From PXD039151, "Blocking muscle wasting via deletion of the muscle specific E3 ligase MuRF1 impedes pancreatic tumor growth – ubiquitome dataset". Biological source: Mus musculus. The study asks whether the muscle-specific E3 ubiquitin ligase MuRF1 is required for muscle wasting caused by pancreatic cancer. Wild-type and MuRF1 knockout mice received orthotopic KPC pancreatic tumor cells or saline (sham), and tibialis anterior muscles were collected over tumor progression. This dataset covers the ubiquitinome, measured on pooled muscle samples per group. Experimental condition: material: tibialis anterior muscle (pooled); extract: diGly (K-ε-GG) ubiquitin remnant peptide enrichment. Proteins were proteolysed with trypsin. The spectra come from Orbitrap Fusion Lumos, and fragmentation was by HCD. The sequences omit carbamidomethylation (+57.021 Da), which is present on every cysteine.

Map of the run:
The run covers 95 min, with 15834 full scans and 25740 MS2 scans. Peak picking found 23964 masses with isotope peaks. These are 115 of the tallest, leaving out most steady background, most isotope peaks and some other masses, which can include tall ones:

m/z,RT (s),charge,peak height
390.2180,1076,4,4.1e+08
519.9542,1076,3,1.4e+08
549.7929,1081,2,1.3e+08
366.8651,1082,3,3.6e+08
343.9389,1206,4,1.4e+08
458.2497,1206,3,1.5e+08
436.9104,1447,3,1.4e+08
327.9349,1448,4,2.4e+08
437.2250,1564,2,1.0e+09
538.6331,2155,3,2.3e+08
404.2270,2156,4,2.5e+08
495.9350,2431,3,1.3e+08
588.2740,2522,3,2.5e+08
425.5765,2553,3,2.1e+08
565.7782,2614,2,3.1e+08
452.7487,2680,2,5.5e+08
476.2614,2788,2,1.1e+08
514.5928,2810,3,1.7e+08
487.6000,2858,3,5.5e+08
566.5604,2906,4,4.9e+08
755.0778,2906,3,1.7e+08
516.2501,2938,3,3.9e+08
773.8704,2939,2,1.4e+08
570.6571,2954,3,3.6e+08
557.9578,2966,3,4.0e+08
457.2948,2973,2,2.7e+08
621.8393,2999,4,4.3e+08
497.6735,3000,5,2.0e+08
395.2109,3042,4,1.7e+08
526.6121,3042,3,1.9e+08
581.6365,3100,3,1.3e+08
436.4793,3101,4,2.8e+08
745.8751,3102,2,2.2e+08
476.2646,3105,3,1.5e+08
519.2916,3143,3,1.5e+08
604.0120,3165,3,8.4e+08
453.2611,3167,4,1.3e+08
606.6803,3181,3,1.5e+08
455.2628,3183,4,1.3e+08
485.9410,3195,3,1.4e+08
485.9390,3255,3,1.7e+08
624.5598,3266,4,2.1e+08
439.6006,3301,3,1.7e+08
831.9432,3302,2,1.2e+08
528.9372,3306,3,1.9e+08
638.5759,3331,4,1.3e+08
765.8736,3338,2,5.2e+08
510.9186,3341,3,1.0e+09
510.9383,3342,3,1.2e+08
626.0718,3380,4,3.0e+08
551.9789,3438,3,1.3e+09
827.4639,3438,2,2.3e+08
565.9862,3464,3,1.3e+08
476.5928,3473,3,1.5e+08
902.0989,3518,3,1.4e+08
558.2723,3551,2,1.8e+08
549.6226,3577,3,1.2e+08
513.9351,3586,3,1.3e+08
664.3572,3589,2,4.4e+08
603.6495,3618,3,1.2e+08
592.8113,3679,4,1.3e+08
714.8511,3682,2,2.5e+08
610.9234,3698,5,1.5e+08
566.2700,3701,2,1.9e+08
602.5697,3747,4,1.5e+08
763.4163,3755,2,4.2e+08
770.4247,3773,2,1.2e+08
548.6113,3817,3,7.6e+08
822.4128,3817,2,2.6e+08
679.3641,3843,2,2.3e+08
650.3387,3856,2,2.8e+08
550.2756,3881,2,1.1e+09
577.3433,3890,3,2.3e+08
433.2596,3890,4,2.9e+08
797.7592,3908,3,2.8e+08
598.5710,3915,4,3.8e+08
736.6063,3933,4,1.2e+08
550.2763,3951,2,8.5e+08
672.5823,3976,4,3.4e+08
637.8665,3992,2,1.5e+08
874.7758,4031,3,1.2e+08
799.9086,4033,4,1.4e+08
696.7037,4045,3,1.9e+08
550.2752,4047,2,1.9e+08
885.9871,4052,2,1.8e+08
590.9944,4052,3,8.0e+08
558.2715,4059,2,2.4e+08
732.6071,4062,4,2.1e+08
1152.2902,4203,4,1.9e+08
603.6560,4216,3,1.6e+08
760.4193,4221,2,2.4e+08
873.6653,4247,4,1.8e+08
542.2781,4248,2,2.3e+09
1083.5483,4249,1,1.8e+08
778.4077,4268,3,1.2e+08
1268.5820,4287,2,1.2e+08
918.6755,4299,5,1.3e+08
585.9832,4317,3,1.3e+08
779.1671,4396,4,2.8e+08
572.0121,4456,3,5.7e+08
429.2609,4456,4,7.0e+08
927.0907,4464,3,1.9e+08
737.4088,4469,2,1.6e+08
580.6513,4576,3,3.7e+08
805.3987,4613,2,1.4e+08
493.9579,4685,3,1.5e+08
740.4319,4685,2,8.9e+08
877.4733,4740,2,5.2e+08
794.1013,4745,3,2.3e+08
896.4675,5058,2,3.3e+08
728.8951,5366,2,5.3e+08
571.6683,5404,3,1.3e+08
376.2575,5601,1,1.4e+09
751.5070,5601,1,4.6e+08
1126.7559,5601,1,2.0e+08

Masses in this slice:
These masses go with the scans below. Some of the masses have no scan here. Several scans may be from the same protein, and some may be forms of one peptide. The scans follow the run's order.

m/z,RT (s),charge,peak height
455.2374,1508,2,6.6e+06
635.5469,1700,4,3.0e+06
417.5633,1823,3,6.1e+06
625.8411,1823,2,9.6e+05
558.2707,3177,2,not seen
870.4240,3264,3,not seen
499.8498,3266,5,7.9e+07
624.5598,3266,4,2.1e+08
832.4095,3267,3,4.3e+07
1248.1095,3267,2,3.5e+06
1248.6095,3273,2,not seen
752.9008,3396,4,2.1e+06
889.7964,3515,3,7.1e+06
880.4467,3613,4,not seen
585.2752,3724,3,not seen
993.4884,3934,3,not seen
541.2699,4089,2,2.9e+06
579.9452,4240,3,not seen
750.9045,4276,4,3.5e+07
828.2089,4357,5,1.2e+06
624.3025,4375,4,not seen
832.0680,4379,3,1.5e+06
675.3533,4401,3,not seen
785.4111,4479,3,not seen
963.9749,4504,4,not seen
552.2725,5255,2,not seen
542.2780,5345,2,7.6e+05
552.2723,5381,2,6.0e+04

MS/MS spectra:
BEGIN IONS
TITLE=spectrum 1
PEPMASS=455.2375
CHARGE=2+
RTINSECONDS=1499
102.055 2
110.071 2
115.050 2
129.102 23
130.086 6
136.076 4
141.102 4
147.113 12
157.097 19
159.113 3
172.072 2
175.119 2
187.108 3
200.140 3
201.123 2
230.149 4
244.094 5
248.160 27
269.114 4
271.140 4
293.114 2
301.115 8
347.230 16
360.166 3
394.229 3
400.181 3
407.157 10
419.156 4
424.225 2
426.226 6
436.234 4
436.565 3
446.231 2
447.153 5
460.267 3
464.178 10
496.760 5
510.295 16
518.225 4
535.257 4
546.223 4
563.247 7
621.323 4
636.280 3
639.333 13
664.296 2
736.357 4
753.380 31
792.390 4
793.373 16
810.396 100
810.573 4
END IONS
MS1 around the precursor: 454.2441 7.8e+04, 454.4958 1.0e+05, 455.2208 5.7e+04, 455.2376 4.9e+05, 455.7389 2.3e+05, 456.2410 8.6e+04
Possible identities:
* VGNEYVTK | confident
Protein: Myosin-4 (Myh4, Q5SX39) (or a close relative)
Explained peaks: {"102.055": "E immonium", "129.102": "a2", "130.086": "y1-NH3", "136.076": "Y immonium", "147.113": "y1", "157.097": "b2", "172.072": "GN internal", "201.123": "VT internal", "230.149": "y2-H2O", "244.094": "NE internal", "248.160": "y2", "271.140": "b3", "293.114": "EY internal", "301.115": "GNE internal", "347.230": "y3", "400.181": "b4", "407.157": "NEY internal", "446.231": "parent-H2O++", "464.178": "GNEY internal", "510.295": "y4", "546.223": "b5-NH3", "563.247": "b5", "621.323": "y5-H2O", "639.333": "y5", "736.357": "y6-NH3", "753.380": "y6", "792.390": "y7-H2O", "793.373": "y7-NH3", "810.396": "y7"}

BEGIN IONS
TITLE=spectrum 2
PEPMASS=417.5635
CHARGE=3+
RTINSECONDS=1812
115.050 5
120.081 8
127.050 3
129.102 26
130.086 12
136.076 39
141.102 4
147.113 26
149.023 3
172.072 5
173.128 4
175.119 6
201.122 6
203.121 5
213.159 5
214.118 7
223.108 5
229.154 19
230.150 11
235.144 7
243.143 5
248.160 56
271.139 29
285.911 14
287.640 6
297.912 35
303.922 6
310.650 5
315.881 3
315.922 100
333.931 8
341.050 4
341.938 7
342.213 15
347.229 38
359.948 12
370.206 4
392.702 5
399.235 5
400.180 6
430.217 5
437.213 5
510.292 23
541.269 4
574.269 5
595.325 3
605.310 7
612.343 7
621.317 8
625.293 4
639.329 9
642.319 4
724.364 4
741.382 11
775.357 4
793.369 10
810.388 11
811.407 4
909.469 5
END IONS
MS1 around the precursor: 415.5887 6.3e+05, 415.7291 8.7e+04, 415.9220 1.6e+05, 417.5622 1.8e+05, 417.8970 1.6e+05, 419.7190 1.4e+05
Against scan 1, the neutral mass is about 341.21 Da heavier. Recurring here: scan 1's y1, y2, y3, y4, y5 and y7. Shifted by that mass: that scan's b3 to 612.343 (b5 here), b4 to 741.382 (b6 here).
Possible identities:
* VK(gg)VGNEYVTK | confident
Protein: Myosin-4 (Myh4, Q5SX39) (or a close relative)
Explained peaks: {"129.102": "y1-H2O", "130.086": "y1-NH3", "136.076": "Y immonium", "147.113": "y1", "172.072": "GN internal", "173.128": "VT-CO internal", "201.122": "VT internal", "230.150": "y2-H2O", "248.160": "y2", "271.139": "VGN internal", "342.213": "b2", "347.229": "y3", "399.235": "K(gg)VG internal", "400.180": "VGNE internal", "510.292": "y4", "595.325": "b5-NH3", "612.343": "b5", "621.317": "y5-H2O", "639.329": "y5", "724.364": "b6-NH3", "741.382": "b6", "793.369": "y7-NH3", "810.388": "y7", "909.469": "y8"}

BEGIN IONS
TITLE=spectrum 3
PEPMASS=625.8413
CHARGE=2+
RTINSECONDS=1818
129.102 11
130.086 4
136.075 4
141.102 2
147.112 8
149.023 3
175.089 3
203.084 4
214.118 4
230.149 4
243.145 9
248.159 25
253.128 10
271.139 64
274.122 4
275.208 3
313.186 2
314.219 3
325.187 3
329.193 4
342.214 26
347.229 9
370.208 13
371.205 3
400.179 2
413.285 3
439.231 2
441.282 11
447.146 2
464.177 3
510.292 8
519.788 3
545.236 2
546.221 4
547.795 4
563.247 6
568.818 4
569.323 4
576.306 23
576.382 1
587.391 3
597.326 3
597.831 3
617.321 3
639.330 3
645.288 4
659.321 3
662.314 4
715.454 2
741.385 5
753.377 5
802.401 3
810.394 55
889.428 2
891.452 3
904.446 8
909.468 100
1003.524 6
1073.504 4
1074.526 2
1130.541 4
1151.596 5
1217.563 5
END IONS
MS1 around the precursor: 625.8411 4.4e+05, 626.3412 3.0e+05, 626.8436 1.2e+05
Same neutral mass as scan 2, at another charge and at about the same time. Shared peaks include scan 2's b6, y1, y2, y3, y4, y5, y7 and y8.
Possible identities:
* VK(gg)VGNEYVTK | confident
Protein: Myosin-4 (Myh4, Q5SX39) (or a close relative)
Explained peaks: {"129.102": "y1-H2O", "130.086": "y1-NH3", "136.075": "Y immonium", "147.112": "y1", "230.149": "y2-H2O", "248.159": "y2", "271.139": "VGN internal", "314.219": "a2", "325.187": "b2-NH3", "342.214": "b2", "347.229": "y3", "400.179": "VGNE internal", "413.285": "a3", "441.282": "b3", "464.177": "GNEY internal", "510.292": "y4", "576.306": "y9++", "617.321": "parent-NH3++", "639.330": "y5", "741.385": "b6", "753.377": "y6", "810.394": "y7", "891.452": "y8-H2O", "904.446": "b7", "909.468": "y8", "1003.524": "b8", "1151.596": "y9"}

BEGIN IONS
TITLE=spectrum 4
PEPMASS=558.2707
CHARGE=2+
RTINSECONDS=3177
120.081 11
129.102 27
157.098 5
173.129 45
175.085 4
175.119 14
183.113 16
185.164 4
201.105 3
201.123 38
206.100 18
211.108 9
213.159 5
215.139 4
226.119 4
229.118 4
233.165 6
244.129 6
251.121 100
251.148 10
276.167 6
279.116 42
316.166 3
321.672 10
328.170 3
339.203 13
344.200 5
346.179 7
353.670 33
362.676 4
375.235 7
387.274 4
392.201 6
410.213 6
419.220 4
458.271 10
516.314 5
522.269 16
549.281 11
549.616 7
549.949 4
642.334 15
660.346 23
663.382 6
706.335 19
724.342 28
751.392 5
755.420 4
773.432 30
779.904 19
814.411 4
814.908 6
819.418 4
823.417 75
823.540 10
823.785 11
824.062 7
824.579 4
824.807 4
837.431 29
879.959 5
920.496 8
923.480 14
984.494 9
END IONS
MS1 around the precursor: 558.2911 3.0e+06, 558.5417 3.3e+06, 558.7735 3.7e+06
Possible identities:
* MFLW(ox)M(ox)VTR | probable
Protein: Myosin-4 (Myh4, Q5SX39) (or a close relative)
Explained peaks: {"120.081": "F immonium", "175.119": "y1", "251.121": "a2", "276.167": "y2", "279.116": "b2", "353.670": "y5-H2O++", "362.676": "y5++", "375.235": "y3", "392.201": "b3", "410.213": "y6-H2O++", "419.220": "y6++", "458.271": "y4-CH4SO", "522.269": "y4", "660.346": "y5-CH4SO", "706.335": "y5-H2O", "724.342": "y5", "773.432": "y6-CH4SO", "819.418": "y6-H2O", "837.431": "y6", "920.496": "y7-CH4SO", "984.494": "y7"}

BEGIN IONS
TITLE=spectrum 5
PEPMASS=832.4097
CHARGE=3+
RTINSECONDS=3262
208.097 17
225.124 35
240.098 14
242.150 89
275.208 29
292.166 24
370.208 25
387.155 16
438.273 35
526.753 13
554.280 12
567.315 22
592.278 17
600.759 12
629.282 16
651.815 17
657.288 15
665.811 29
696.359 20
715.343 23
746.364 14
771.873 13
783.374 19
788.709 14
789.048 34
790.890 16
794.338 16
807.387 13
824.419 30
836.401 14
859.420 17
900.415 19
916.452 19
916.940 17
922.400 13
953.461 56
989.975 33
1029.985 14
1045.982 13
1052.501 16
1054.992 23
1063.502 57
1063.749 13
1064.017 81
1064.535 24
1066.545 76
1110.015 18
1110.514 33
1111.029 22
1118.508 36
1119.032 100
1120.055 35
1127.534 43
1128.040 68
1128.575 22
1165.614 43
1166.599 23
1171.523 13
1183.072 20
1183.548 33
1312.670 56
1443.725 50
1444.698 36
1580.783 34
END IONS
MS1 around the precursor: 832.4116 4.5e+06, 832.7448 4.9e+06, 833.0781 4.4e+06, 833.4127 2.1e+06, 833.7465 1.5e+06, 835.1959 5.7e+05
Possible identities:
* LQQFFNHHMFVLEQEEYKK | confident
Protein: Myosin-4 (Myh4, Q5SX39) (or a close relative)
Explained peaks: {"225.124": "b2-NH3", "242.150": "b2", "275.208": "y2", "292.166": "YK internal", "370.208": "b3", "438.273": "y3", "526.753": "b8++", "567.315": "y4", "592.278": "b9++", "657.288": "b10-NH3++", "665.811": "b10++", "696.359": "y5", "715.343": "b11++", "771.873": "b12++", "790.890": "y12++", "807.387": "y6-NH3", "824.419": "y6", "836.401": "b13++", "859.420": "y13++", "916.452": "y14++", "953.461": "y7", "989.975": "y15++", "1052.501": "b8", "1054.992": "y16-NH3++", "1063.502": "y16++", "1066.545": "y8", "1111.029": "b17++", "1119.032": "y17-NH3++", "1127.534": "y17++", "1128.040": "y17++ M+1", "1165.614": "y9", "1183.072": "y18-NH3++", "1183.548": "b9", "1312.670": "y10", "1443.725": "y11", "1580.783": "y12"}

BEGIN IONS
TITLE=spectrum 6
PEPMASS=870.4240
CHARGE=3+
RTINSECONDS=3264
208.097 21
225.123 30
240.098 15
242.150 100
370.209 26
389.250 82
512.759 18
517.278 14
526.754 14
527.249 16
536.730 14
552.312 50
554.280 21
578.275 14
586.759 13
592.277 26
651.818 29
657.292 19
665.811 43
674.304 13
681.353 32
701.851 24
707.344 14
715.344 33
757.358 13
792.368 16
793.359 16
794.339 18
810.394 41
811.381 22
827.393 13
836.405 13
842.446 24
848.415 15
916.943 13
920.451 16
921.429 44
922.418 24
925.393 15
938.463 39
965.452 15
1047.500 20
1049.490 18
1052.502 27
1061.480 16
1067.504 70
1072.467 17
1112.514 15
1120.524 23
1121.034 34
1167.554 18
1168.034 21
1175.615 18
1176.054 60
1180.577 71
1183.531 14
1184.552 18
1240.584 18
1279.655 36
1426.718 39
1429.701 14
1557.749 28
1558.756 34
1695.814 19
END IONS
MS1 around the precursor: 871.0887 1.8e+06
Relative to scan 5, the neutral mass is about 114.04 Da heavier. Recurring here: scan 5's b3, b8, b8++, b9, b9++, b10++, b11++ and b13++. Shifted by that mass: that scan's y2 to 389.250, y3 to 552.312, y4 to 681.353, y5 to 810.394, y6 to 938.463.
Possible identities:
* LQQFFNHHMFVLEQEEYK(gg)K | probable
* LQQFFNHHMFVLEQEEYKK(gg) | unlikely
Protein: Myosin-4 (Myh4, Q5SX39) (or a close relative)
Explained peaks for the first candidate: {"225.123": "b2-NH3", "242.150": "b2", "370.209": "b3", "389.250": "y2", "517.278": "b4", "526.754": "b8++", "552.312": "y3", "592.277": "b9++", "657.292": "b10-NH3++", "665.811": "b10++", "681.353": "y4", "715.344": "b11++", "793.359": "y5-NH3", "810.394": "y5", "827.393": "b13-H2O++", "836.405": "b13++", "920.451": "y6-H2O", "921.429": "y6-NH3", "938.463": "y6", "1049.490": "y7-H2O", "1052.502": "b8", "1067.504": "y7", "1120.524": "y16++", "1121.034": "y16++ M+1", "1176.054": "y17-NH3++", "1180.577": "y8", "1183.531": "b9", "1184.552": "y17++", "1279.655": "y9", "1426.718": "y10", "1429.701": "b11", "1557.749": "y11", "1558.756": "y11 M+1"}

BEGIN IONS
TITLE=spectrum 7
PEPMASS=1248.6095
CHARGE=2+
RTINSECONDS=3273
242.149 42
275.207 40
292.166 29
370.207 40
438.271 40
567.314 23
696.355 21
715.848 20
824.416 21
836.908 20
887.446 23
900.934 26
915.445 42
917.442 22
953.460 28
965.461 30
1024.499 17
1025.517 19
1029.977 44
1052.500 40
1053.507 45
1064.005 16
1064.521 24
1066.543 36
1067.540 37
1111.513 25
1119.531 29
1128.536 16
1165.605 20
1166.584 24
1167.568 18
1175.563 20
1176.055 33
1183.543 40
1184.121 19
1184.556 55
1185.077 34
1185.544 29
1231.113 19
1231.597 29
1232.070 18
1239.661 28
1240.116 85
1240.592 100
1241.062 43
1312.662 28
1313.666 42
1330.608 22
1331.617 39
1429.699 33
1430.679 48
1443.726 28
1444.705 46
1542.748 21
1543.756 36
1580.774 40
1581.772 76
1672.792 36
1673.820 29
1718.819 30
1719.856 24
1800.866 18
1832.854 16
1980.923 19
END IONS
Possible identities: no peptide assigned

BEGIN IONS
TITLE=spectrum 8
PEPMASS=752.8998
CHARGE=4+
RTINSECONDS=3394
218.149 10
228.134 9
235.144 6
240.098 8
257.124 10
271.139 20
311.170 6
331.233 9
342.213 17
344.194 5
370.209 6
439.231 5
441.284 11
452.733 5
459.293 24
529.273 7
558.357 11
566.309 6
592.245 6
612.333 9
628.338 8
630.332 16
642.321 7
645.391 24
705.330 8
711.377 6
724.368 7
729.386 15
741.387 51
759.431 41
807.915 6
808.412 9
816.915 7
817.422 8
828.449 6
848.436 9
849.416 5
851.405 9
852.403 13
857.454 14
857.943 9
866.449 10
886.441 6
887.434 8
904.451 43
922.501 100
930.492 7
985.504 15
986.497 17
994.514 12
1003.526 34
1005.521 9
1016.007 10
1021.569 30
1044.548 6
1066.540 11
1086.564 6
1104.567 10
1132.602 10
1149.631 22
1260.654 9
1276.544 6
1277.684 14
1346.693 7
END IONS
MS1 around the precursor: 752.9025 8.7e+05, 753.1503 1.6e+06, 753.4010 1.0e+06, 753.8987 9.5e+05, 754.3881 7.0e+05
Relative to scan 3, this peptide measures about 1757.90 Da heavier. Recurring here: that scan's b2, b3, b6, b7 and b8.
Possible identities:
* VK(gg)VGNEYVTK(gg)GQTVQQVYNSVGALAK | possible
Protein: Myosin-4 (Myh4, Q5SX39) (or a close relative), if the peptide is right
Explained peaks: {"218.149": "y2", "228.134": "VQ internal", "257.124": "QQ internal", "271.139": "VGN internal", "331.233": "y3", "342.213": "b2", "344.194": "TK(gg) internal", "441.284": "b3", "452.733": "b7++", "459.293": "y5", "529.273": "TK(gg)GQ internal", "558.357": "y6", "566.309": "y11-H2O++", "630.332": "y12-H2O++", "645.391": "y7", "724.368": "b6-NH3", "741.387": "b6", "759.431": "y8", "807.915": "b13-H2O++", "808.412": "b13-NH3++", "816.915": "b13++", "817.422": "b13++ M+1", "857.454": "b14-H2O++", "857.943": "b14-NH3++", "866.449": "b14++", "886.441": "b7-H2O", "887.434": "b7-NH3", "904.451": "b7", "922.501": "y9", "930.492": "b15++", "985.504": "b8-H2O", "986.497": "b8-NH3", "994.514": "b16++", "1003.526": "b8", "1021.569": "y10", "1044.548": "y19-NH3++", "1086.564": "b9-H2O", "1104.567": "b9", "1132.602": "y11-NH3", "1149.631": "y11", "1260.654": "y12-NH3", "1277.684": "y12", "1346.693": "b10"}

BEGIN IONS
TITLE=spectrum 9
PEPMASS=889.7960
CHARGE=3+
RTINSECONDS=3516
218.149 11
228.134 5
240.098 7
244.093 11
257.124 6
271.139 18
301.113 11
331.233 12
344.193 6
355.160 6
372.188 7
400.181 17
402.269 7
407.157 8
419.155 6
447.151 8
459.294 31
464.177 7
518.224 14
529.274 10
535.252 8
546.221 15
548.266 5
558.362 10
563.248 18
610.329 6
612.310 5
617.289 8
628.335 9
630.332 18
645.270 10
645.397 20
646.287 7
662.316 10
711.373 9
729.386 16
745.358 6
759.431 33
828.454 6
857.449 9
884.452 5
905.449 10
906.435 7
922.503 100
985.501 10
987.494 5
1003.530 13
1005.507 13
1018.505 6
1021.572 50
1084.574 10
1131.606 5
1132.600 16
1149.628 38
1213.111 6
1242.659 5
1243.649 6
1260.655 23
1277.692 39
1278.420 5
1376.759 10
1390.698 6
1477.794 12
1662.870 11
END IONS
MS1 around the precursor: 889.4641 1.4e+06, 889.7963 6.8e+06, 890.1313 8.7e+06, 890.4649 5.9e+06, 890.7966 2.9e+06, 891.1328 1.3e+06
Relative to scan 1, the neutral mass is about 1757.91 Da heavier. Recurring here: scan 1's b3, b4 and b5.
Possible identities:
* VGNEYVTK(gg)GQTVQQVYNSVGALAK | confident
Protein: Myosin-4 (Myh4, Q5SX39) (or a close relative)
Explained peaks: {"218.149": "y2", "228.134": "VQ internal", "244.093": "NE internal", "257.124": "QQ internal", "271.139": "b3", "301.113": "GNE internal", "331.233": "y3", "344.193": "TK(gg) internal", "372.188": "a4", "400.181": "b4", "402.269": "y4", "407.157": "NEY internal", "459.294": "y5", "464.177": "GNEY internal", "529.274": "TK(gg)GQ internal", "535.252": "a5", "546.221": "b5-NH3", "558.362": "y6", "563.248": "b5", "630.332": "y12-H2O++", "645.397": "y7", "662.316": "b6", "745.358": "b7-H2O", "759.431": "y8", "922.503": "y9", "987.494": "b8-H2O", "1003.530": "y18++", "1005.507": "b8", "1021.572": "y10", "1131.606": "y11-H2O", "1132.600": "y11-NH3", "1149.628": "y11", "1260.655": "y12-NH3", "1277.692": "y12", "1376.759": "y13", "1390.698": "b12", "1477.794": "y14", "1662.870": "y16"}

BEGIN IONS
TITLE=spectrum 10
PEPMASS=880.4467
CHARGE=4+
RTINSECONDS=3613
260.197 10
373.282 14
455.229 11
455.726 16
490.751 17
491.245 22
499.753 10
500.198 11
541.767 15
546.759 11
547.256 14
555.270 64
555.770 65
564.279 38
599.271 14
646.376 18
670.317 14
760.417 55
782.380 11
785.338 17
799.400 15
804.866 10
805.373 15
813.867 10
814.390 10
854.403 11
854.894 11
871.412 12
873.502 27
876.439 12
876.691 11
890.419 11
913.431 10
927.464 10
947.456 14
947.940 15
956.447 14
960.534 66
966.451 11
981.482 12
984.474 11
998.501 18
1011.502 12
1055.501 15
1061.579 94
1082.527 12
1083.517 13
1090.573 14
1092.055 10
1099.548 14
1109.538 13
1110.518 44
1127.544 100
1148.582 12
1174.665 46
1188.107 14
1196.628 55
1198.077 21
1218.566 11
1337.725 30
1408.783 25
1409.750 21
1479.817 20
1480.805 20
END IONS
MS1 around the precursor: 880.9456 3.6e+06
Possible identities:
* QKQREEQAEPDGTEVADKAAYLTSLNSADLLK | confident
Protein: Myosin-4 (Myh4, Q5SX39)
Explained peaks: {"260.197": "y2", "373.282": "y3", "455.229": "b7-H2O++", "455.726": "b7-NH3++", "490.751": "b8-H2O++", "491.245": "b8-NH3++", "499.753": "b8++", "500.198": "PDGTE internal", "555.270": "b9-H2O++", "555.770": "b9-NH3++", "564.279": "b9++", "599.271": "PDGTEV internal", "646.376": "y6", "670.317": "b11++", "760.417": "y7", "782.380": "b21+++", "799.400": "b6", "804.866": "b14-H2O++", "805.373": "b14-NH3++", "813.867": "b14++", "854.403": "b15-H2O++", "854.894": "b15-NH3++", "873.502": "y8", "890.419": "b16-NH3++", "927.464": "b7", "947.940": "b17-NH3++", "956.447": "b17++", "960.534": "y9", "981.482": "b8-NH3", "998.501": "b8", "1061.579": "y10", "1082.527": "b20-H2O++", "1090.573": "y21++", "1099.548": "a9", "1109.538": "b9-H2O", "1110.518": "b9-NH3", "1127.544": "b9", "1174.665": "y11", "1188.107": "y23-NH3++", "1196.628": "y23++", "1337.725": "y12", "1408.783": "y13", "1479.817": "y14"}

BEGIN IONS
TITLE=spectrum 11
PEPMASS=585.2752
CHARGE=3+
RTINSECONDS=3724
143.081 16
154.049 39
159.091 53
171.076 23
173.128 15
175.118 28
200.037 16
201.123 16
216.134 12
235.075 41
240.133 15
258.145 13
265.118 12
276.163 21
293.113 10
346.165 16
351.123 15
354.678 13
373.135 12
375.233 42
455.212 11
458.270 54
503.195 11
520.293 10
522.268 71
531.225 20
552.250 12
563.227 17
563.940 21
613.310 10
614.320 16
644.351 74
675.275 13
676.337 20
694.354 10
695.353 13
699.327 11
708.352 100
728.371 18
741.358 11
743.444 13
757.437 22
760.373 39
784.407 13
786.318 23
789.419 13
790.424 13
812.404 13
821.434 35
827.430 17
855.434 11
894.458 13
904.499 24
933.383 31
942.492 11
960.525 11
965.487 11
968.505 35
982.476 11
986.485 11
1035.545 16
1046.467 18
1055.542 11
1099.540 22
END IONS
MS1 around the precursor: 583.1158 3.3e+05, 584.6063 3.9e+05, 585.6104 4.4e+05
Relative to scan 4, this peptide measures about 638.28 Da heavier. The peaks in common include scan 4's y1, y2, y3 and y4.
Possible identities:
* SM(ox)YEKMFLWM(ox)VTR | confident
Protein: Myosin-4 (Myh4, Q5SX39)
Explained peaks: {"159.091": "W immonium", "171.076": "b2-CH4SO", "173.128": "VT-CO internal", "175.118": "y1", "201.123": "VT internal", "235.075": "b2", "240.133": "EK-H2O internal", "258.145": "EK internal", "265.118": "YE-CO internal", "276.163": "y2", "293.113": "YE internal", "346.165": "y5-NH3++", "354.678": "y5++", "375.233": "y3", "458.270": "y4-CH4SO", "520.293": "KMFL internal", "522.268": "y4", "552.250": "YEKM internal", "563.940": "parent-CH4SO+++", "614.320": "y9++", "644.351": "y5-CH4SO", "708.352": "y5", "728.371": "y11-CH4SO++", "757.437": "y6-CH4SO", "760.373": "y11++", "786.318": "b6", "821.434": "y6", "904.499": "y7-CH4SO", "933.383": "b7", "968.505": "y7", "1035.545": "y8-CH4SO", "1046.467": "b8", "1099.540": "y8"}

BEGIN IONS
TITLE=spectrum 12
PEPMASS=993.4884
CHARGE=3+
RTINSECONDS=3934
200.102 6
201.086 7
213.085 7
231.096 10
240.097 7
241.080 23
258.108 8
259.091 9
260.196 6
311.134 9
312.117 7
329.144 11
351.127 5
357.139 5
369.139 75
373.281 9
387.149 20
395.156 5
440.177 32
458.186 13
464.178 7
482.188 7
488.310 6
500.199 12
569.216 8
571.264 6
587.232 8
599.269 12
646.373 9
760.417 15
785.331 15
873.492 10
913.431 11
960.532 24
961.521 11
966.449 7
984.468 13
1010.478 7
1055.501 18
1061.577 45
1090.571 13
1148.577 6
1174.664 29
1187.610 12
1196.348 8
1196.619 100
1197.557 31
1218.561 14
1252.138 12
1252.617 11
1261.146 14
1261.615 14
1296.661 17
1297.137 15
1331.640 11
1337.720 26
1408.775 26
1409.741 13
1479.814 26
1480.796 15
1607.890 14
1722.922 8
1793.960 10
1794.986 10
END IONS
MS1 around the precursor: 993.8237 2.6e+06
Relative to scan 10, the neutral mass is about 540.31 Da lighter. Shared peaks include scan 10's y9, y10, y11, y12, y13, y14, y21++ and y23++. Shifted by that mass: scan 10's b6 to 259.091 (b2 here), b7 to 387.149 (b3 here), b8 to 458.186 (b4 here), b9 to 587.232 (b5 here).
Possible identities:
* EEQAEPDGTEVADKAAYLTSLNSADLLK | confident
Protein: Myosin-4 (Myh4, Q5SX39)
Explained peaks: {"200.102": "QA internal", "201.086": "AE internal", "213.085": "PD internal", "231.096": "a2", "240.097": "EQ-H2O internal", "241.080": "b2-H2O", "258.108": "EQ internal", "259.091": "b2", "260.196": "y2", "311.134": "EQA-H2O internal", "329.144": "EQA internal", "369.139": "b3-H2O", "373.281": "y3", "387.149": "b3", "440.177": "b4-H2O", "458.186": "b4", "488.310": "y4", "500.199": "PDGTE internal", "569.216": "b5-H2O", "587.232": "b5", "599.269": "PDGTEV internal", "646.373": "y6", "760.417": "y7", "873.492": "y8", "960.532": "y9", "1061.577": "y10", "1090.571": "y21++", "1174.664": "y11", "1187.610": "y23-H2O++", "1196.619": "y23++", "1252.138": "y24-H2O++", "1252.617": "y24-NH3++", "1261.146": "y24++", "1296.661": "y25++", "1337.720": "y12", "1408.775": "y13", "1479.814": "y14", "1607.890": "y15", "1722.922": "y16", "1793.960": "y17"}

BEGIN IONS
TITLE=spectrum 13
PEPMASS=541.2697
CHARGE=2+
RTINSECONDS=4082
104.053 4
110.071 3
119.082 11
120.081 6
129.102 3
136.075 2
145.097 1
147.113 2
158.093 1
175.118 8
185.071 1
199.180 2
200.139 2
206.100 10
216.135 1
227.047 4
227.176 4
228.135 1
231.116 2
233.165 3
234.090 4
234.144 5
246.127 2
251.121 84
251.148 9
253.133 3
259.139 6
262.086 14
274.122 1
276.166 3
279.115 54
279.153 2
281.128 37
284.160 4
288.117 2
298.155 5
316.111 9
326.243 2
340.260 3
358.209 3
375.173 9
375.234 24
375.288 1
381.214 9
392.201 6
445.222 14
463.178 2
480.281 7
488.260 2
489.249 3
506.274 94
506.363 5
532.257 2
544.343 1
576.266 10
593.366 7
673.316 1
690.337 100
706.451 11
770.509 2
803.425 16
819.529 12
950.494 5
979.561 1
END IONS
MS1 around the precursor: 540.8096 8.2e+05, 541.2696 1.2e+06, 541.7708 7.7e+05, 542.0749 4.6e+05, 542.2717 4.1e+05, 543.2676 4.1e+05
Possible identities: no reliable match

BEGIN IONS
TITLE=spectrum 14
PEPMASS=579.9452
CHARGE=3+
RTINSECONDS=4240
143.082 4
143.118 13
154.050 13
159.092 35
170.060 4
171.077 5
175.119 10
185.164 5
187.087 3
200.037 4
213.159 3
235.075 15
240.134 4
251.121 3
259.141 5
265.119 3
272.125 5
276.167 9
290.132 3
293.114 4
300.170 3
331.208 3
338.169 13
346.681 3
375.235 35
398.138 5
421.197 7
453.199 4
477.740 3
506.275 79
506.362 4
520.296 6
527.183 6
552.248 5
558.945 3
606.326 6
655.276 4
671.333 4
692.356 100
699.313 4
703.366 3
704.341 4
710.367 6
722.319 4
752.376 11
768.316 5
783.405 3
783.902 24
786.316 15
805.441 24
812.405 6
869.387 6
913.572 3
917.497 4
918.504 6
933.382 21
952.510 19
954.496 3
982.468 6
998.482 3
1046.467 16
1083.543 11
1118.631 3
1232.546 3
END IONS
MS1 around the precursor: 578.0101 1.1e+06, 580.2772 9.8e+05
Against scan 11, the neutral mass is about 15.99 Da lighter. The peaks in common include that scan's b2, b6, b7, b8, y1, y2 and y3. Moved by the same mass, divided by the ion's charge: that scan's y4 to 506.275, y5 to 692.356, y5++ to 346.681, y6 to 805.441, y7 to 952.510.
Possible identities:
* SM(ox)YEKMFLWMVTR | confident
Protein: Myosin-4 (Myh4, Q5SX39)
Explained peaks: {"159.092": "W immonium", "171.077": "b2-CH4SO", "175.119": "y1", "235.075": "b2", "259.141": "y2-NH3", "265.119": "YE-CO internal", "276.167": "y2", "293.114": "YE internal", "300.170": "LW internal", "338.169": "y5-NH3++", "346.681": "y5++", "375.235": "y3", "398.138": "b3", "506.275": "y4", "520.296": "KMFL internal", "527.183": "b4", "552.248": "YEKM internal", "606.326": "y9++", "655.276": "b5", "692.356": "y5", "722.319": "b6-CH4SO", "752.376": "y11++", "786.316": "b6", "805.441": "y6", "869.387": "b7-CH4SO", "933.382": "b7", "952.510": "y7", "982.468": "b8-CH4SO", "1046.467": "b8", "1083.543": "y8", "1232.546": "b9"}

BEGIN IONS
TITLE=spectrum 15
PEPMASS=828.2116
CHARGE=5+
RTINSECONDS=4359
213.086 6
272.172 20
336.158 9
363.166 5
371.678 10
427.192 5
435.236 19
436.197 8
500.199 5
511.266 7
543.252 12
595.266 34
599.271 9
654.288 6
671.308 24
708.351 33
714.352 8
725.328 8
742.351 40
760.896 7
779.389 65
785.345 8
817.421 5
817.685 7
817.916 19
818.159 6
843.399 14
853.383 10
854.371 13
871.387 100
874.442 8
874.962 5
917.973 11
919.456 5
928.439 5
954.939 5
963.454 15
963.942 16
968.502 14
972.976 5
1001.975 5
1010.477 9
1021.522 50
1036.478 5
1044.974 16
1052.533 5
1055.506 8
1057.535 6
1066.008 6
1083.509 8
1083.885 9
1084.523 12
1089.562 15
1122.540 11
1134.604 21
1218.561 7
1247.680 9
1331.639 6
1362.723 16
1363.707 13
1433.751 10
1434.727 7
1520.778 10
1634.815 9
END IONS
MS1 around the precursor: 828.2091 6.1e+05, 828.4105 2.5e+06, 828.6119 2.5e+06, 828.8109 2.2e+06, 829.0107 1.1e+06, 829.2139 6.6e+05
Possible identities:
* QREEQAEPDGTEVADKAAYLTSLNSADLLK(gg)ALCYPR | confident
Protein: Myosin-4 (Myh4, Q5SX39)
Explained peaks: {"213.086": "PD internal", "272.172": "y2", "336.158": "b5++", "363.166": "b6-NH3++", "371.678": "b6++", "427.192": "b7-H2O++", "435.236": "y3", "436.197": "b7++", "500.199": "PDGTE internal", "511.266": "y7++", "543.252": "b4", "595.266": "y4", "654.288": "b5-NH3", "671.308": "b5", "708.351": "y5", "714.352": "a6", "725.328": "b6-NH3", "742.351": "b6", "760.896": "y12++", "779.389": "y6", "817.916": "y13++", "843.399": "a7", "853.383": "b7-H2O", "854.371": "b7-NH3", "871.387": "b7", "917.973": "y15++", "954.939": "b18-NH3++", "963.454": "b18++", "968.502": "y16++", "1021.522": "y7", "1036.478": "b19-NH3++", "1044.974": "b19++", "1089.562": "y29+++", "1134.604": "y8", "1247.680": "y9", "1362.723": "y10", "1433.751": "y11", "1520.778": "y12", "1634.815": "y13"}

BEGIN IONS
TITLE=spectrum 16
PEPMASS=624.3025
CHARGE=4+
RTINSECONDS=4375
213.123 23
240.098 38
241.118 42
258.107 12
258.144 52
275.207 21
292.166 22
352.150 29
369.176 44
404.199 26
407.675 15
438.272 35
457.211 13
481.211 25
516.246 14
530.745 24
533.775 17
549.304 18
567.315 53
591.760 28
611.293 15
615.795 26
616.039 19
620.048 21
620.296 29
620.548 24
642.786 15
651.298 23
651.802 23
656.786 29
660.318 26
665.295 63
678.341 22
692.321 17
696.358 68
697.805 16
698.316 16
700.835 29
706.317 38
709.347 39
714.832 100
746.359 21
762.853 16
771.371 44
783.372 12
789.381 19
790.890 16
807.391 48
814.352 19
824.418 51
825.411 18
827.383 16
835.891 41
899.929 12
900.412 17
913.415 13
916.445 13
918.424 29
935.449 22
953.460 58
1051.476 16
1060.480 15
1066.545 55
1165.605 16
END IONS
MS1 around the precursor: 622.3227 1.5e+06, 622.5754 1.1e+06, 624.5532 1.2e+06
Possible identities:
* LQQFFN(-nh3)HHM(ox)FVLEQEEYKK | unlikely
* LQ(-nh3)QFFNHHM(ox)FVLEQEEYKK | unlikely
* LQQ(-nh3)FFNHHM(ox)FVLEQEEYKK | unlikely
Protein: Myosin-4 (Myh4, Q5SX39) (or a close relative), if the peptide is right
Explained peaks for the first candidate: {"240.098": "EQ-H2O internal", "258.107": "EQ internal", "275.207": "y2", "292.166": "YK internal", "404.199": "y6-NH3++", "438.272": "y3", "533.775": "y8++", "549.304": "y4-H2O", "567.315": "y4", "591.760": "b9++", "620.048": "parent-NH3++++", "620.296": "parent-NH3++++ M+1", "620.548": "parent-NH3++++ M+2", "656.786": "b10-NH3++", "665.295": "b10++", "678.341": "y5-H2O", "696.358": "y5", "706.317": "b11-NH3++", "714.832": "b11++", "762.853": "b12-NH3++", "771.371": "b12++", "783.372": "b18+++", "807.391": "y6-NH3", "824.418": "y6", "827.383": "b13-NH3++", "835.891": "b13++", "899.929": "b14++", "935.449": "y7-H2O", "953.460": "y7", "1066.545": "y8", "1165.605": "y9"}

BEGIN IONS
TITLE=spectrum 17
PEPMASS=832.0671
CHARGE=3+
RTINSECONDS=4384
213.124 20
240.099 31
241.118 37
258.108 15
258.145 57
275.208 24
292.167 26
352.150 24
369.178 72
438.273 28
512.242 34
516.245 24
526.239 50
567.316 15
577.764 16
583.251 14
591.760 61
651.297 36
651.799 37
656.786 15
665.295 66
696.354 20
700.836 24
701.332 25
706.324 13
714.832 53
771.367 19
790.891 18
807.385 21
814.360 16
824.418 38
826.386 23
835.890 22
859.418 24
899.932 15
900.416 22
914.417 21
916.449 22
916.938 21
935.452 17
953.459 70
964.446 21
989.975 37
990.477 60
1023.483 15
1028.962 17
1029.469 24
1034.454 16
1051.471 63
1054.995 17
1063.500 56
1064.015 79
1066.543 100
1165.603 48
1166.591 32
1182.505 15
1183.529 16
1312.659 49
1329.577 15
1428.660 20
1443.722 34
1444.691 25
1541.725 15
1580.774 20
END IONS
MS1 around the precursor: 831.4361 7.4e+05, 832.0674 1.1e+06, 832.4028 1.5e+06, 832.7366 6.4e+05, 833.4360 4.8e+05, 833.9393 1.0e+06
Against scan 5, this peptide measures about 1.03 Da lighter. Recurring here: scan 5's y6, y7, y8, y9, y10, y11, y12 and y12++. Shifted by that mass, divided by the ion's charge: that scan's b8 to 1051.471, b8++ to 526.239, b9 to 1182.505, b9++ to 591.760, b10++ to 665.295.
Possible identities:
* LQ(-nh3)QFFNH(ox)HMFVLEQEEYKK | likely
Protein: Myosin-4 (Myh4, Q5SX39) (or a close relative), if the peptide is right
Explained peaks: {"240.099": "Q(-nh3)Q internal", "258.108": "EQ internal", "275.208": "y2", "292.167": "YK internal", "438.273": "y3", "526.239": "b8++", "567.316": "y4", "583.251": "b9-NH3++", "591.760": "b9++", "656.786": "b10-NH3++", "665.295": "b10++", "696.354": "y5", "706.324": "b11-NH3++", "714.832": "b11++", "771.367": "b12++", "790.891": "y12++", "807.385": "y6-NH3", "824.418": "y6", "826.386": "parent-NH3+++", "835.890": "b13++", "899.932": "b14++", "914.417": "b7", "935.452": "y7-H2O", "953.459": "y7", "964.446": "b15++", "1023.483": "a8", "1028.962": "b16++", "1029.469": "b16++ M+1", "1034.454": "b8-NH3", "1051.471": "b8", "1066.543": "y8", "1165.603": "y9", "1182.505": "b9", "1312.659": "y10", "1329.577": "b10", "1428.660": "b11", "1443.722": "y11", "1541.725": "b12", "1580.774": "y12"}

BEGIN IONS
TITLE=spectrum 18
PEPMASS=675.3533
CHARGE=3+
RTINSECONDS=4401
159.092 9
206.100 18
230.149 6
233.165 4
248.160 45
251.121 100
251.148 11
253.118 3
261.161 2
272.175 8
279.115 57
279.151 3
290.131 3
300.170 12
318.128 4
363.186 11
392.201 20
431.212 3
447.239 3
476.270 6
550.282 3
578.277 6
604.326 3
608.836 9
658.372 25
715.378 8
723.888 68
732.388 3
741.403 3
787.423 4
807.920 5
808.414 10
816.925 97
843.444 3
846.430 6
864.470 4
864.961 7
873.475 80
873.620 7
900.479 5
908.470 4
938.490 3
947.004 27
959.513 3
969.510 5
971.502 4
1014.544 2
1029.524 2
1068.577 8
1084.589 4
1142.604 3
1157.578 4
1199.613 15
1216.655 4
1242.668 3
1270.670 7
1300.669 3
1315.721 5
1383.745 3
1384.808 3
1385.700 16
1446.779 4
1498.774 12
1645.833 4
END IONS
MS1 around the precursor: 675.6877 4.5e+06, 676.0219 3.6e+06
Compared with scan 4, the neutral mass is about 908.51 Da heavier. Shared peaks include that scan's b2 and b3. Shifted by that mass, divided by the ion's charge: that scan's y5++ to 816.925 (y13++ here), y6++ to 873.475 (y14++ here).
Possible identities:
* MFLWMVTRINQQLDTK | confident
Protein: Myosin-4 (Myh4, Q5SX39) (or a close relative)
Explained peaks: {"159.092": "W immonium", "230.149": "y2-H2O", "233.165": "FL-CO internal", "248.160": "y2", "251.121": "a2", "261.161": "FL internal", "272.175": "LW-CO internal", "279.115": "b2", "290.131": "WM-CO internal", "300.170": "LW internal", "318.128": "WM internal", "363.186": "y3", "392.201": "b3", "431.212": "LWM internal", "447.239": "FLW internal", "476.270": "y4", "550.282": "a4", "578.277": "b4", "604.326": "y5", "608.836": "y10++", "658.372": "y11++", "715.378": "y12-NH3++", "723.888": "y12++", "732.388": "y6", "807.920": "y13-H2O++", "808.414": "y13-NH3++", "816.925": "y13++", "846.430": "y7", "864.470": "y14-H2O++", "864.961": "y14-NH3++", "873.475": "y14++", "938.490": "y15-NH3++", "947.004": "y15++", "959.513": "y8", "1216.655": "y10", "1315.721": "y11", "1446.779": "y12"}

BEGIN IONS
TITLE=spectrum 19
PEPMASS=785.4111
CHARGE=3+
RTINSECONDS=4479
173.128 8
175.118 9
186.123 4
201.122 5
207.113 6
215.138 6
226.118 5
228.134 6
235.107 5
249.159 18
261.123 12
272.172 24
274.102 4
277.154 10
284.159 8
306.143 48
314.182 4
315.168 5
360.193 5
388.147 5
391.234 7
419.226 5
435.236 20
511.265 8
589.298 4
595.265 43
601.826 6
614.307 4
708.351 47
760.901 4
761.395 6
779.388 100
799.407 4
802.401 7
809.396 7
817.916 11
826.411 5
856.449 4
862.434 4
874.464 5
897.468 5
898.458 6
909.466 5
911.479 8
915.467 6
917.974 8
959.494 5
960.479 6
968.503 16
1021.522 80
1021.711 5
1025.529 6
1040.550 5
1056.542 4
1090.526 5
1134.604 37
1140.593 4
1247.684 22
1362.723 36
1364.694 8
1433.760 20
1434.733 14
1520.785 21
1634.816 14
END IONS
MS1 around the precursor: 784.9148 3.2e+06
Compared with scan 15, this peptide measures about 1782.81 Da lighter. Recurring here: that scan's y10, y11, y12, y12++, y13, y13++, y15++ and y16++.
Possible identities:
* AAYLTSLNSADLLK(gg)ALCYPR | confident
Protein: Myosin-4 (Myh4, Q5SX39)
Explained peaks: {"173.128": "SL-CO internal", "175.118": "y1", "201.122": "SL internal", "207.113": "AY-CO internal", "215.138": "LT internal", "228.134": "LN internal", "235.107": "AY internal", "249.159": "YL-CO internal", "261.123": "YP internal", "272.172": "y2", "274.102": "SAD internal", "277.154": "YL internal", "306.143": "b3", "314.182": "K(gg)A internal", "315.168": "SLN internal", "388.147": "NSAD internal", "391.234": "a4", "419.226": "b4", "435.236": "y3", "511.265": "y7++", "589.298": "b6-H2O", "595.265": "y4", "708.351": "y5", "760.901": "y12++", "779.388": "y6", "809.396": "y13-NH3++", "817.916": "y13++", "874.464": "y14++", "909.466": "y15-NH3++", "917.974": "y15++", "959.494": "y16-H2O++", "968.503": "y16++", "1021.522": "y7", "1090.526": "b11-NH3", "1134.604": "y8", "1247.684": "y9", "1362.723": "y10", "1433.760": "y11", "1520.785": "y12", "1634.816": "y13"}

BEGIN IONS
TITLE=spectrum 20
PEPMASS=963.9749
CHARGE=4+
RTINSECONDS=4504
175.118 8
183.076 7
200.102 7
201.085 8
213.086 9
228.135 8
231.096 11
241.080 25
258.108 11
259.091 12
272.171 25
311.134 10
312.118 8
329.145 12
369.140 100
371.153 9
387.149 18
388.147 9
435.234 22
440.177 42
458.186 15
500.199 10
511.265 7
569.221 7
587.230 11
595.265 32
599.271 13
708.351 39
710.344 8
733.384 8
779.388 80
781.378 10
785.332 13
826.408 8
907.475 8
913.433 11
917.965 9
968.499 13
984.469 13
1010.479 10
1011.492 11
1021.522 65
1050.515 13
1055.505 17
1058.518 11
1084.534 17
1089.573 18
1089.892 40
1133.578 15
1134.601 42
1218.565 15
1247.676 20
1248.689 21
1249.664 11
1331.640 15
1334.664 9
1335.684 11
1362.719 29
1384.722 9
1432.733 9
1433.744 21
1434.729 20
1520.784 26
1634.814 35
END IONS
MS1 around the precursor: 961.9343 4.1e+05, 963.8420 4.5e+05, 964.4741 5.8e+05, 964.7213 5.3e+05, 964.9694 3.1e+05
Relative to scan 15, this peptide measures about 284.15 Da lighter. The peaks in common include that scan's y8, y9, y10, y11, y12, y13, y15++ and y16++. Shifted by that mass: scan 15's b5 to 387.149 (b3 here), b7 to 587.230 (b5 here).
Possible identities:
* EEQAEPDGTEVADKAAYLTSLNSADLLK(gg)ALCYPR | confident
Protein: Myosin-4 (Myh4, Q5SX39)
Explained peaks: {"175.118": "y1", "183.076": "AE-H2O internal", "200.102": "QA internal", "201.085": "AE internal", "213.086": "PD internal", "228.135": "LN internal", "231.096": "a2", "241.080": "b2-H2O", "258.108": "EQ internal", "259.091": "b2", "272.171": "y2", "311.134": "EQA-H2O internal", "329.145": "EQA internal", "369.140": "b3-H2O", "371.153": "PDGT internal", "387.149": "b3", "388.147": "NSAD internal", "435.234": "y3", "440.177": "b4-H2O", "458.186": "b4", "500.199": "PDGTE internal", "511.265": "y7++", "569.221": "b5-H2O", "587.230": "b5", "595.265": "y4", "708.351": "y5", "779.388": "y6", "917.965": "y15++", "968.499": "y16++", "1021.522": "y7", "1133.578": "y19-NH3++", "1134.601": "y8", "1247.676": "y9", "1248.689": "y9 M+1", "1362.719": "y10", "1433.744": "y11", "1520.784": "y12", "1634.814": "y13"}

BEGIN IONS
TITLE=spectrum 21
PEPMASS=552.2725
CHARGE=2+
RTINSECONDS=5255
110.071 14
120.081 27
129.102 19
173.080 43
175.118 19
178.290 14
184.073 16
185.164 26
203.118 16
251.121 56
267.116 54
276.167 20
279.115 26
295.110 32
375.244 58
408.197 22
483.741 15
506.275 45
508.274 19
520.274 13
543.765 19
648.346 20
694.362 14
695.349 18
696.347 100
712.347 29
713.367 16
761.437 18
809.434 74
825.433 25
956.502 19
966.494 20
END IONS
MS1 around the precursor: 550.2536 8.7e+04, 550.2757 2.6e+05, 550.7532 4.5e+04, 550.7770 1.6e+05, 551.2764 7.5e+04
Relative to scan 14, this peptide measures about 634.28 Da lighter. The peaks in common include scan 14's y1, y2 and y4.
Possible identities:
* M(ox)FLW(kyn)MVTR | probable
Protein: Myosin-4 (Myh4, Q5SX39) (or a close relative)
Explained peaks: {"120.081": "F immonium", "175.118": "y1", "267.116": "a2", "276.167": "y2", "295.110": "b2", "408.197": "b3", "506.275": "y4", "520.274": "parent-CH4SO++", "543.765": "parent-NH3++", "696.347": "y5", "809.434": "y6", "956.502": "y7"}

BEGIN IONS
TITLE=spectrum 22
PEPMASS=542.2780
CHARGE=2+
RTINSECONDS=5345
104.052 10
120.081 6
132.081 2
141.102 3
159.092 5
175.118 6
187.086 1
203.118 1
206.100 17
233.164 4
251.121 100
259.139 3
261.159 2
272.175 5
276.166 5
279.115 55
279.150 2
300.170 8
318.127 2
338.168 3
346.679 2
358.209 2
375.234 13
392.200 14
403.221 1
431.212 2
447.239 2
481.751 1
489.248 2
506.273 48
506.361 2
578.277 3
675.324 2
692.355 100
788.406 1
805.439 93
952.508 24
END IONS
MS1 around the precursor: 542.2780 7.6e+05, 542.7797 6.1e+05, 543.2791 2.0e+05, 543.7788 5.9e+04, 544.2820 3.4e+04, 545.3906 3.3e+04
Compared with scan 4, this peptide measures about 31.99 Da lighter. The peaks in common include scan 4's b2, b3, y1, y2 and y3. Shifted by that mass, divided by the ion's charge: that scan's y5 to 692.355, y5++ to 346.679, y6 to 805.439, y6++ to 403.221, y7 to 952.508.
Possible identities:
* MFLWMVTR | confident
Protein: Myosin-4 (Myh4, Q5SX39) (or a close relative)
Explained peaks: {"104.052": "M immonium", "120.081": "F immonium", "159.092": "W immonium", "175.118": "y1", "233.164": "FL-CO internal", "251.121": "a2", "259.139": "y2-NH3", "261.159": "FL internal", "272.175": "LW-CO internal", "276.166": "y2", "279.115": "b2", "300.170": "LW internal", "318.127": "WM internal", "338.168": "y5-NH3++", "346.679": "y5++", "358.209": "y3-NH3", "375.234": "y3", "392.200": "b3", "403.221": "y6++", "431.212": "LWM internal", "447.239": "FLW internal", "489.248": "y4-NH3", "506.273": "y4", "578.277": "b4", "675.324": "y5-NH3", "692.355": "y5", "788.406": "y6-NH3", "805.439": "y6", "952.508": "y7"}

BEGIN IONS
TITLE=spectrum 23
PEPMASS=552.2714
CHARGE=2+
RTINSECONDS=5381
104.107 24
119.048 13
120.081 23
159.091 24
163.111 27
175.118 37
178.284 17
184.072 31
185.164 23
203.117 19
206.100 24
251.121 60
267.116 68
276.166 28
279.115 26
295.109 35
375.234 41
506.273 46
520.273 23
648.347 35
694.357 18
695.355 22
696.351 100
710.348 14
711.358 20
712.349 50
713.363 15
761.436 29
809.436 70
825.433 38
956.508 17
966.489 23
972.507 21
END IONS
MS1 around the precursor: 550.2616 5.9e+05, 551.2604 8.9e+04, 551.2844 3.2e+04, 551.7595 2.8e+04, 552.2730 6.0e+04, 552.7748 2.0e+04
Same precursor as scan 21, but 2 min later. Shared peaks include that scan's b2, y1, y2, y4, y5, y6 and y7.
Possible identities:
* M(ox)FLW(kyn)MVTR | probable
Protein: Myosin-4 (Myh4, Q5SX39) (or a close relative)
Explained peaks: {"120.081": "F immonium", "159.091": "W immonium", "175.118": "y1", "267.116": "a2", "276.166": "y2", "295.109": "b2", "375.234": "y3", "506.273": "y4", "520.273": "parent-CH4SO++", "696.351": "y5", "809.436": "y6", "956.508": "y7"}

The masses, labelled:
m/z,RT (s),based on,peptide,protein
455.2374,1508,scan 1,VGNEYVTK,Myh4 (or a close relative)
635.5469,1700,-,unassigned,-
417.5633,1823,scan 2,VK(gg)VGNEYVTK,Myh4 (or a close relative)
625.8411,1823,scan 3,VK(gg)VGNEYVTK,Myh4 (or a close relative)
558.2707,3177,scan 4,MFLW(ox)M(ox)VTR,Myh4 (or a close relative)
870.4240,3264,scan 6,LQQFFNHHMFVLEQEEYK(gg)K (site uncertain),Myh4 (or a close relative)
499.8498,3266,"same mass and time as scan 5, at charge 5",LQQFFNHHMFVLEQEEYKK,Myh4 (or a close relative)
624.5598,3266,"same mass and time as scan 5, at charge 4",LQQFFNHHMFVLEQEEYKK,Myh4 (or a close relative)
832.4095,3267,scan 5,LQQFFNHHMFVLEQEEYKK,Myh4 (or a close relative)
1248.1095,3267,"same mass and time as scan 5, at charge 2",LQQFFNHHMFVLEQEEYKK,Myh4 (or a close relative)
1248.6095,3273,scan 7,unassigned,-
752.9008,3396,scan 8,VK(gg)VGNEYVTK(gg)GQTVQQVYNSVGALAK (uncertain),"Myh4 (or a close relative), if the peptide is right"
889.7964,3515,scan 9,VGNEYVTK(gg)GQTVQQVYNSVGALAK,Myh4 (or a close relative)
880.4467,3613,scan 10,QKQREEQAEPDGTEVADKAAYLTSLNSADLLK,Myh4
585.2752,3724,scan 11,SM(ox)YEKMFLWM(ox)VTR,Myh4
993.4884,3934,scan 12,EEQAEPDGTEVADKAAYLTSLNSADLLK,Myh4
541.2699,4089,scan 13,unassigned,-
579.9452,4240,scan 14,SM(ox)YEKMFLWMVTR,Myh4
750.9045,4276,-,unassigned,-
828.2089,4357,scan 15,QREEQAEPDGTEVADKAAYLTSLNSADLLK(gg)ALCYPR,Myh4
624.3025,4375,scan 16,LQQFFN(-nh3)HHM(ox)FVLEQEEYKK (only a guess),"Myh4 (or a close relative), if the peptide is right"
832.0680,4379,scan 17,LQ(-nh3)QFFNH(ox)HMFVLEQEEYKK (uncertain),"Myh4 (or a close relative), if the peptide is right"
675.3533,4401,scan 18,MFLWMVTRINQQLDTK,Myh4 (or a close relative)
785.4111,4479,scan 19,AAYLTSLNSADLLK(gg)ALCYPR,Myh4
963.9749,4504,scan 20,EEQAEPDGTEVADKAAYLTSLNSADLLK(gg)ALCYPR,Myh4
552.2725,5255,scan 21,M(ox)FLW(kyn)MVTR,Myh4 (or a close relative)
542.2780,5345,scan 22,MFLWMVTR,Myh4 (or a close relative)
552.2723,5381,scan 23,M(ox)FLW(kyn)MVTR,Myh4 (or a close relative)

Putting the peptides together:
- Scans 1, 2, 3, 4, 5, 6, 9, 10, 11, 12, 14, 15, 18, 19, 20, 21, 22 and 23: 12 peptides of Myosin-4 (Myh4, Q5SX39). These scans cover residues 369-453 and 488-506 of its 1939 residues. 6 of the peptides could also come from a close relative. Scans 8, 16 and 17 may belong here too.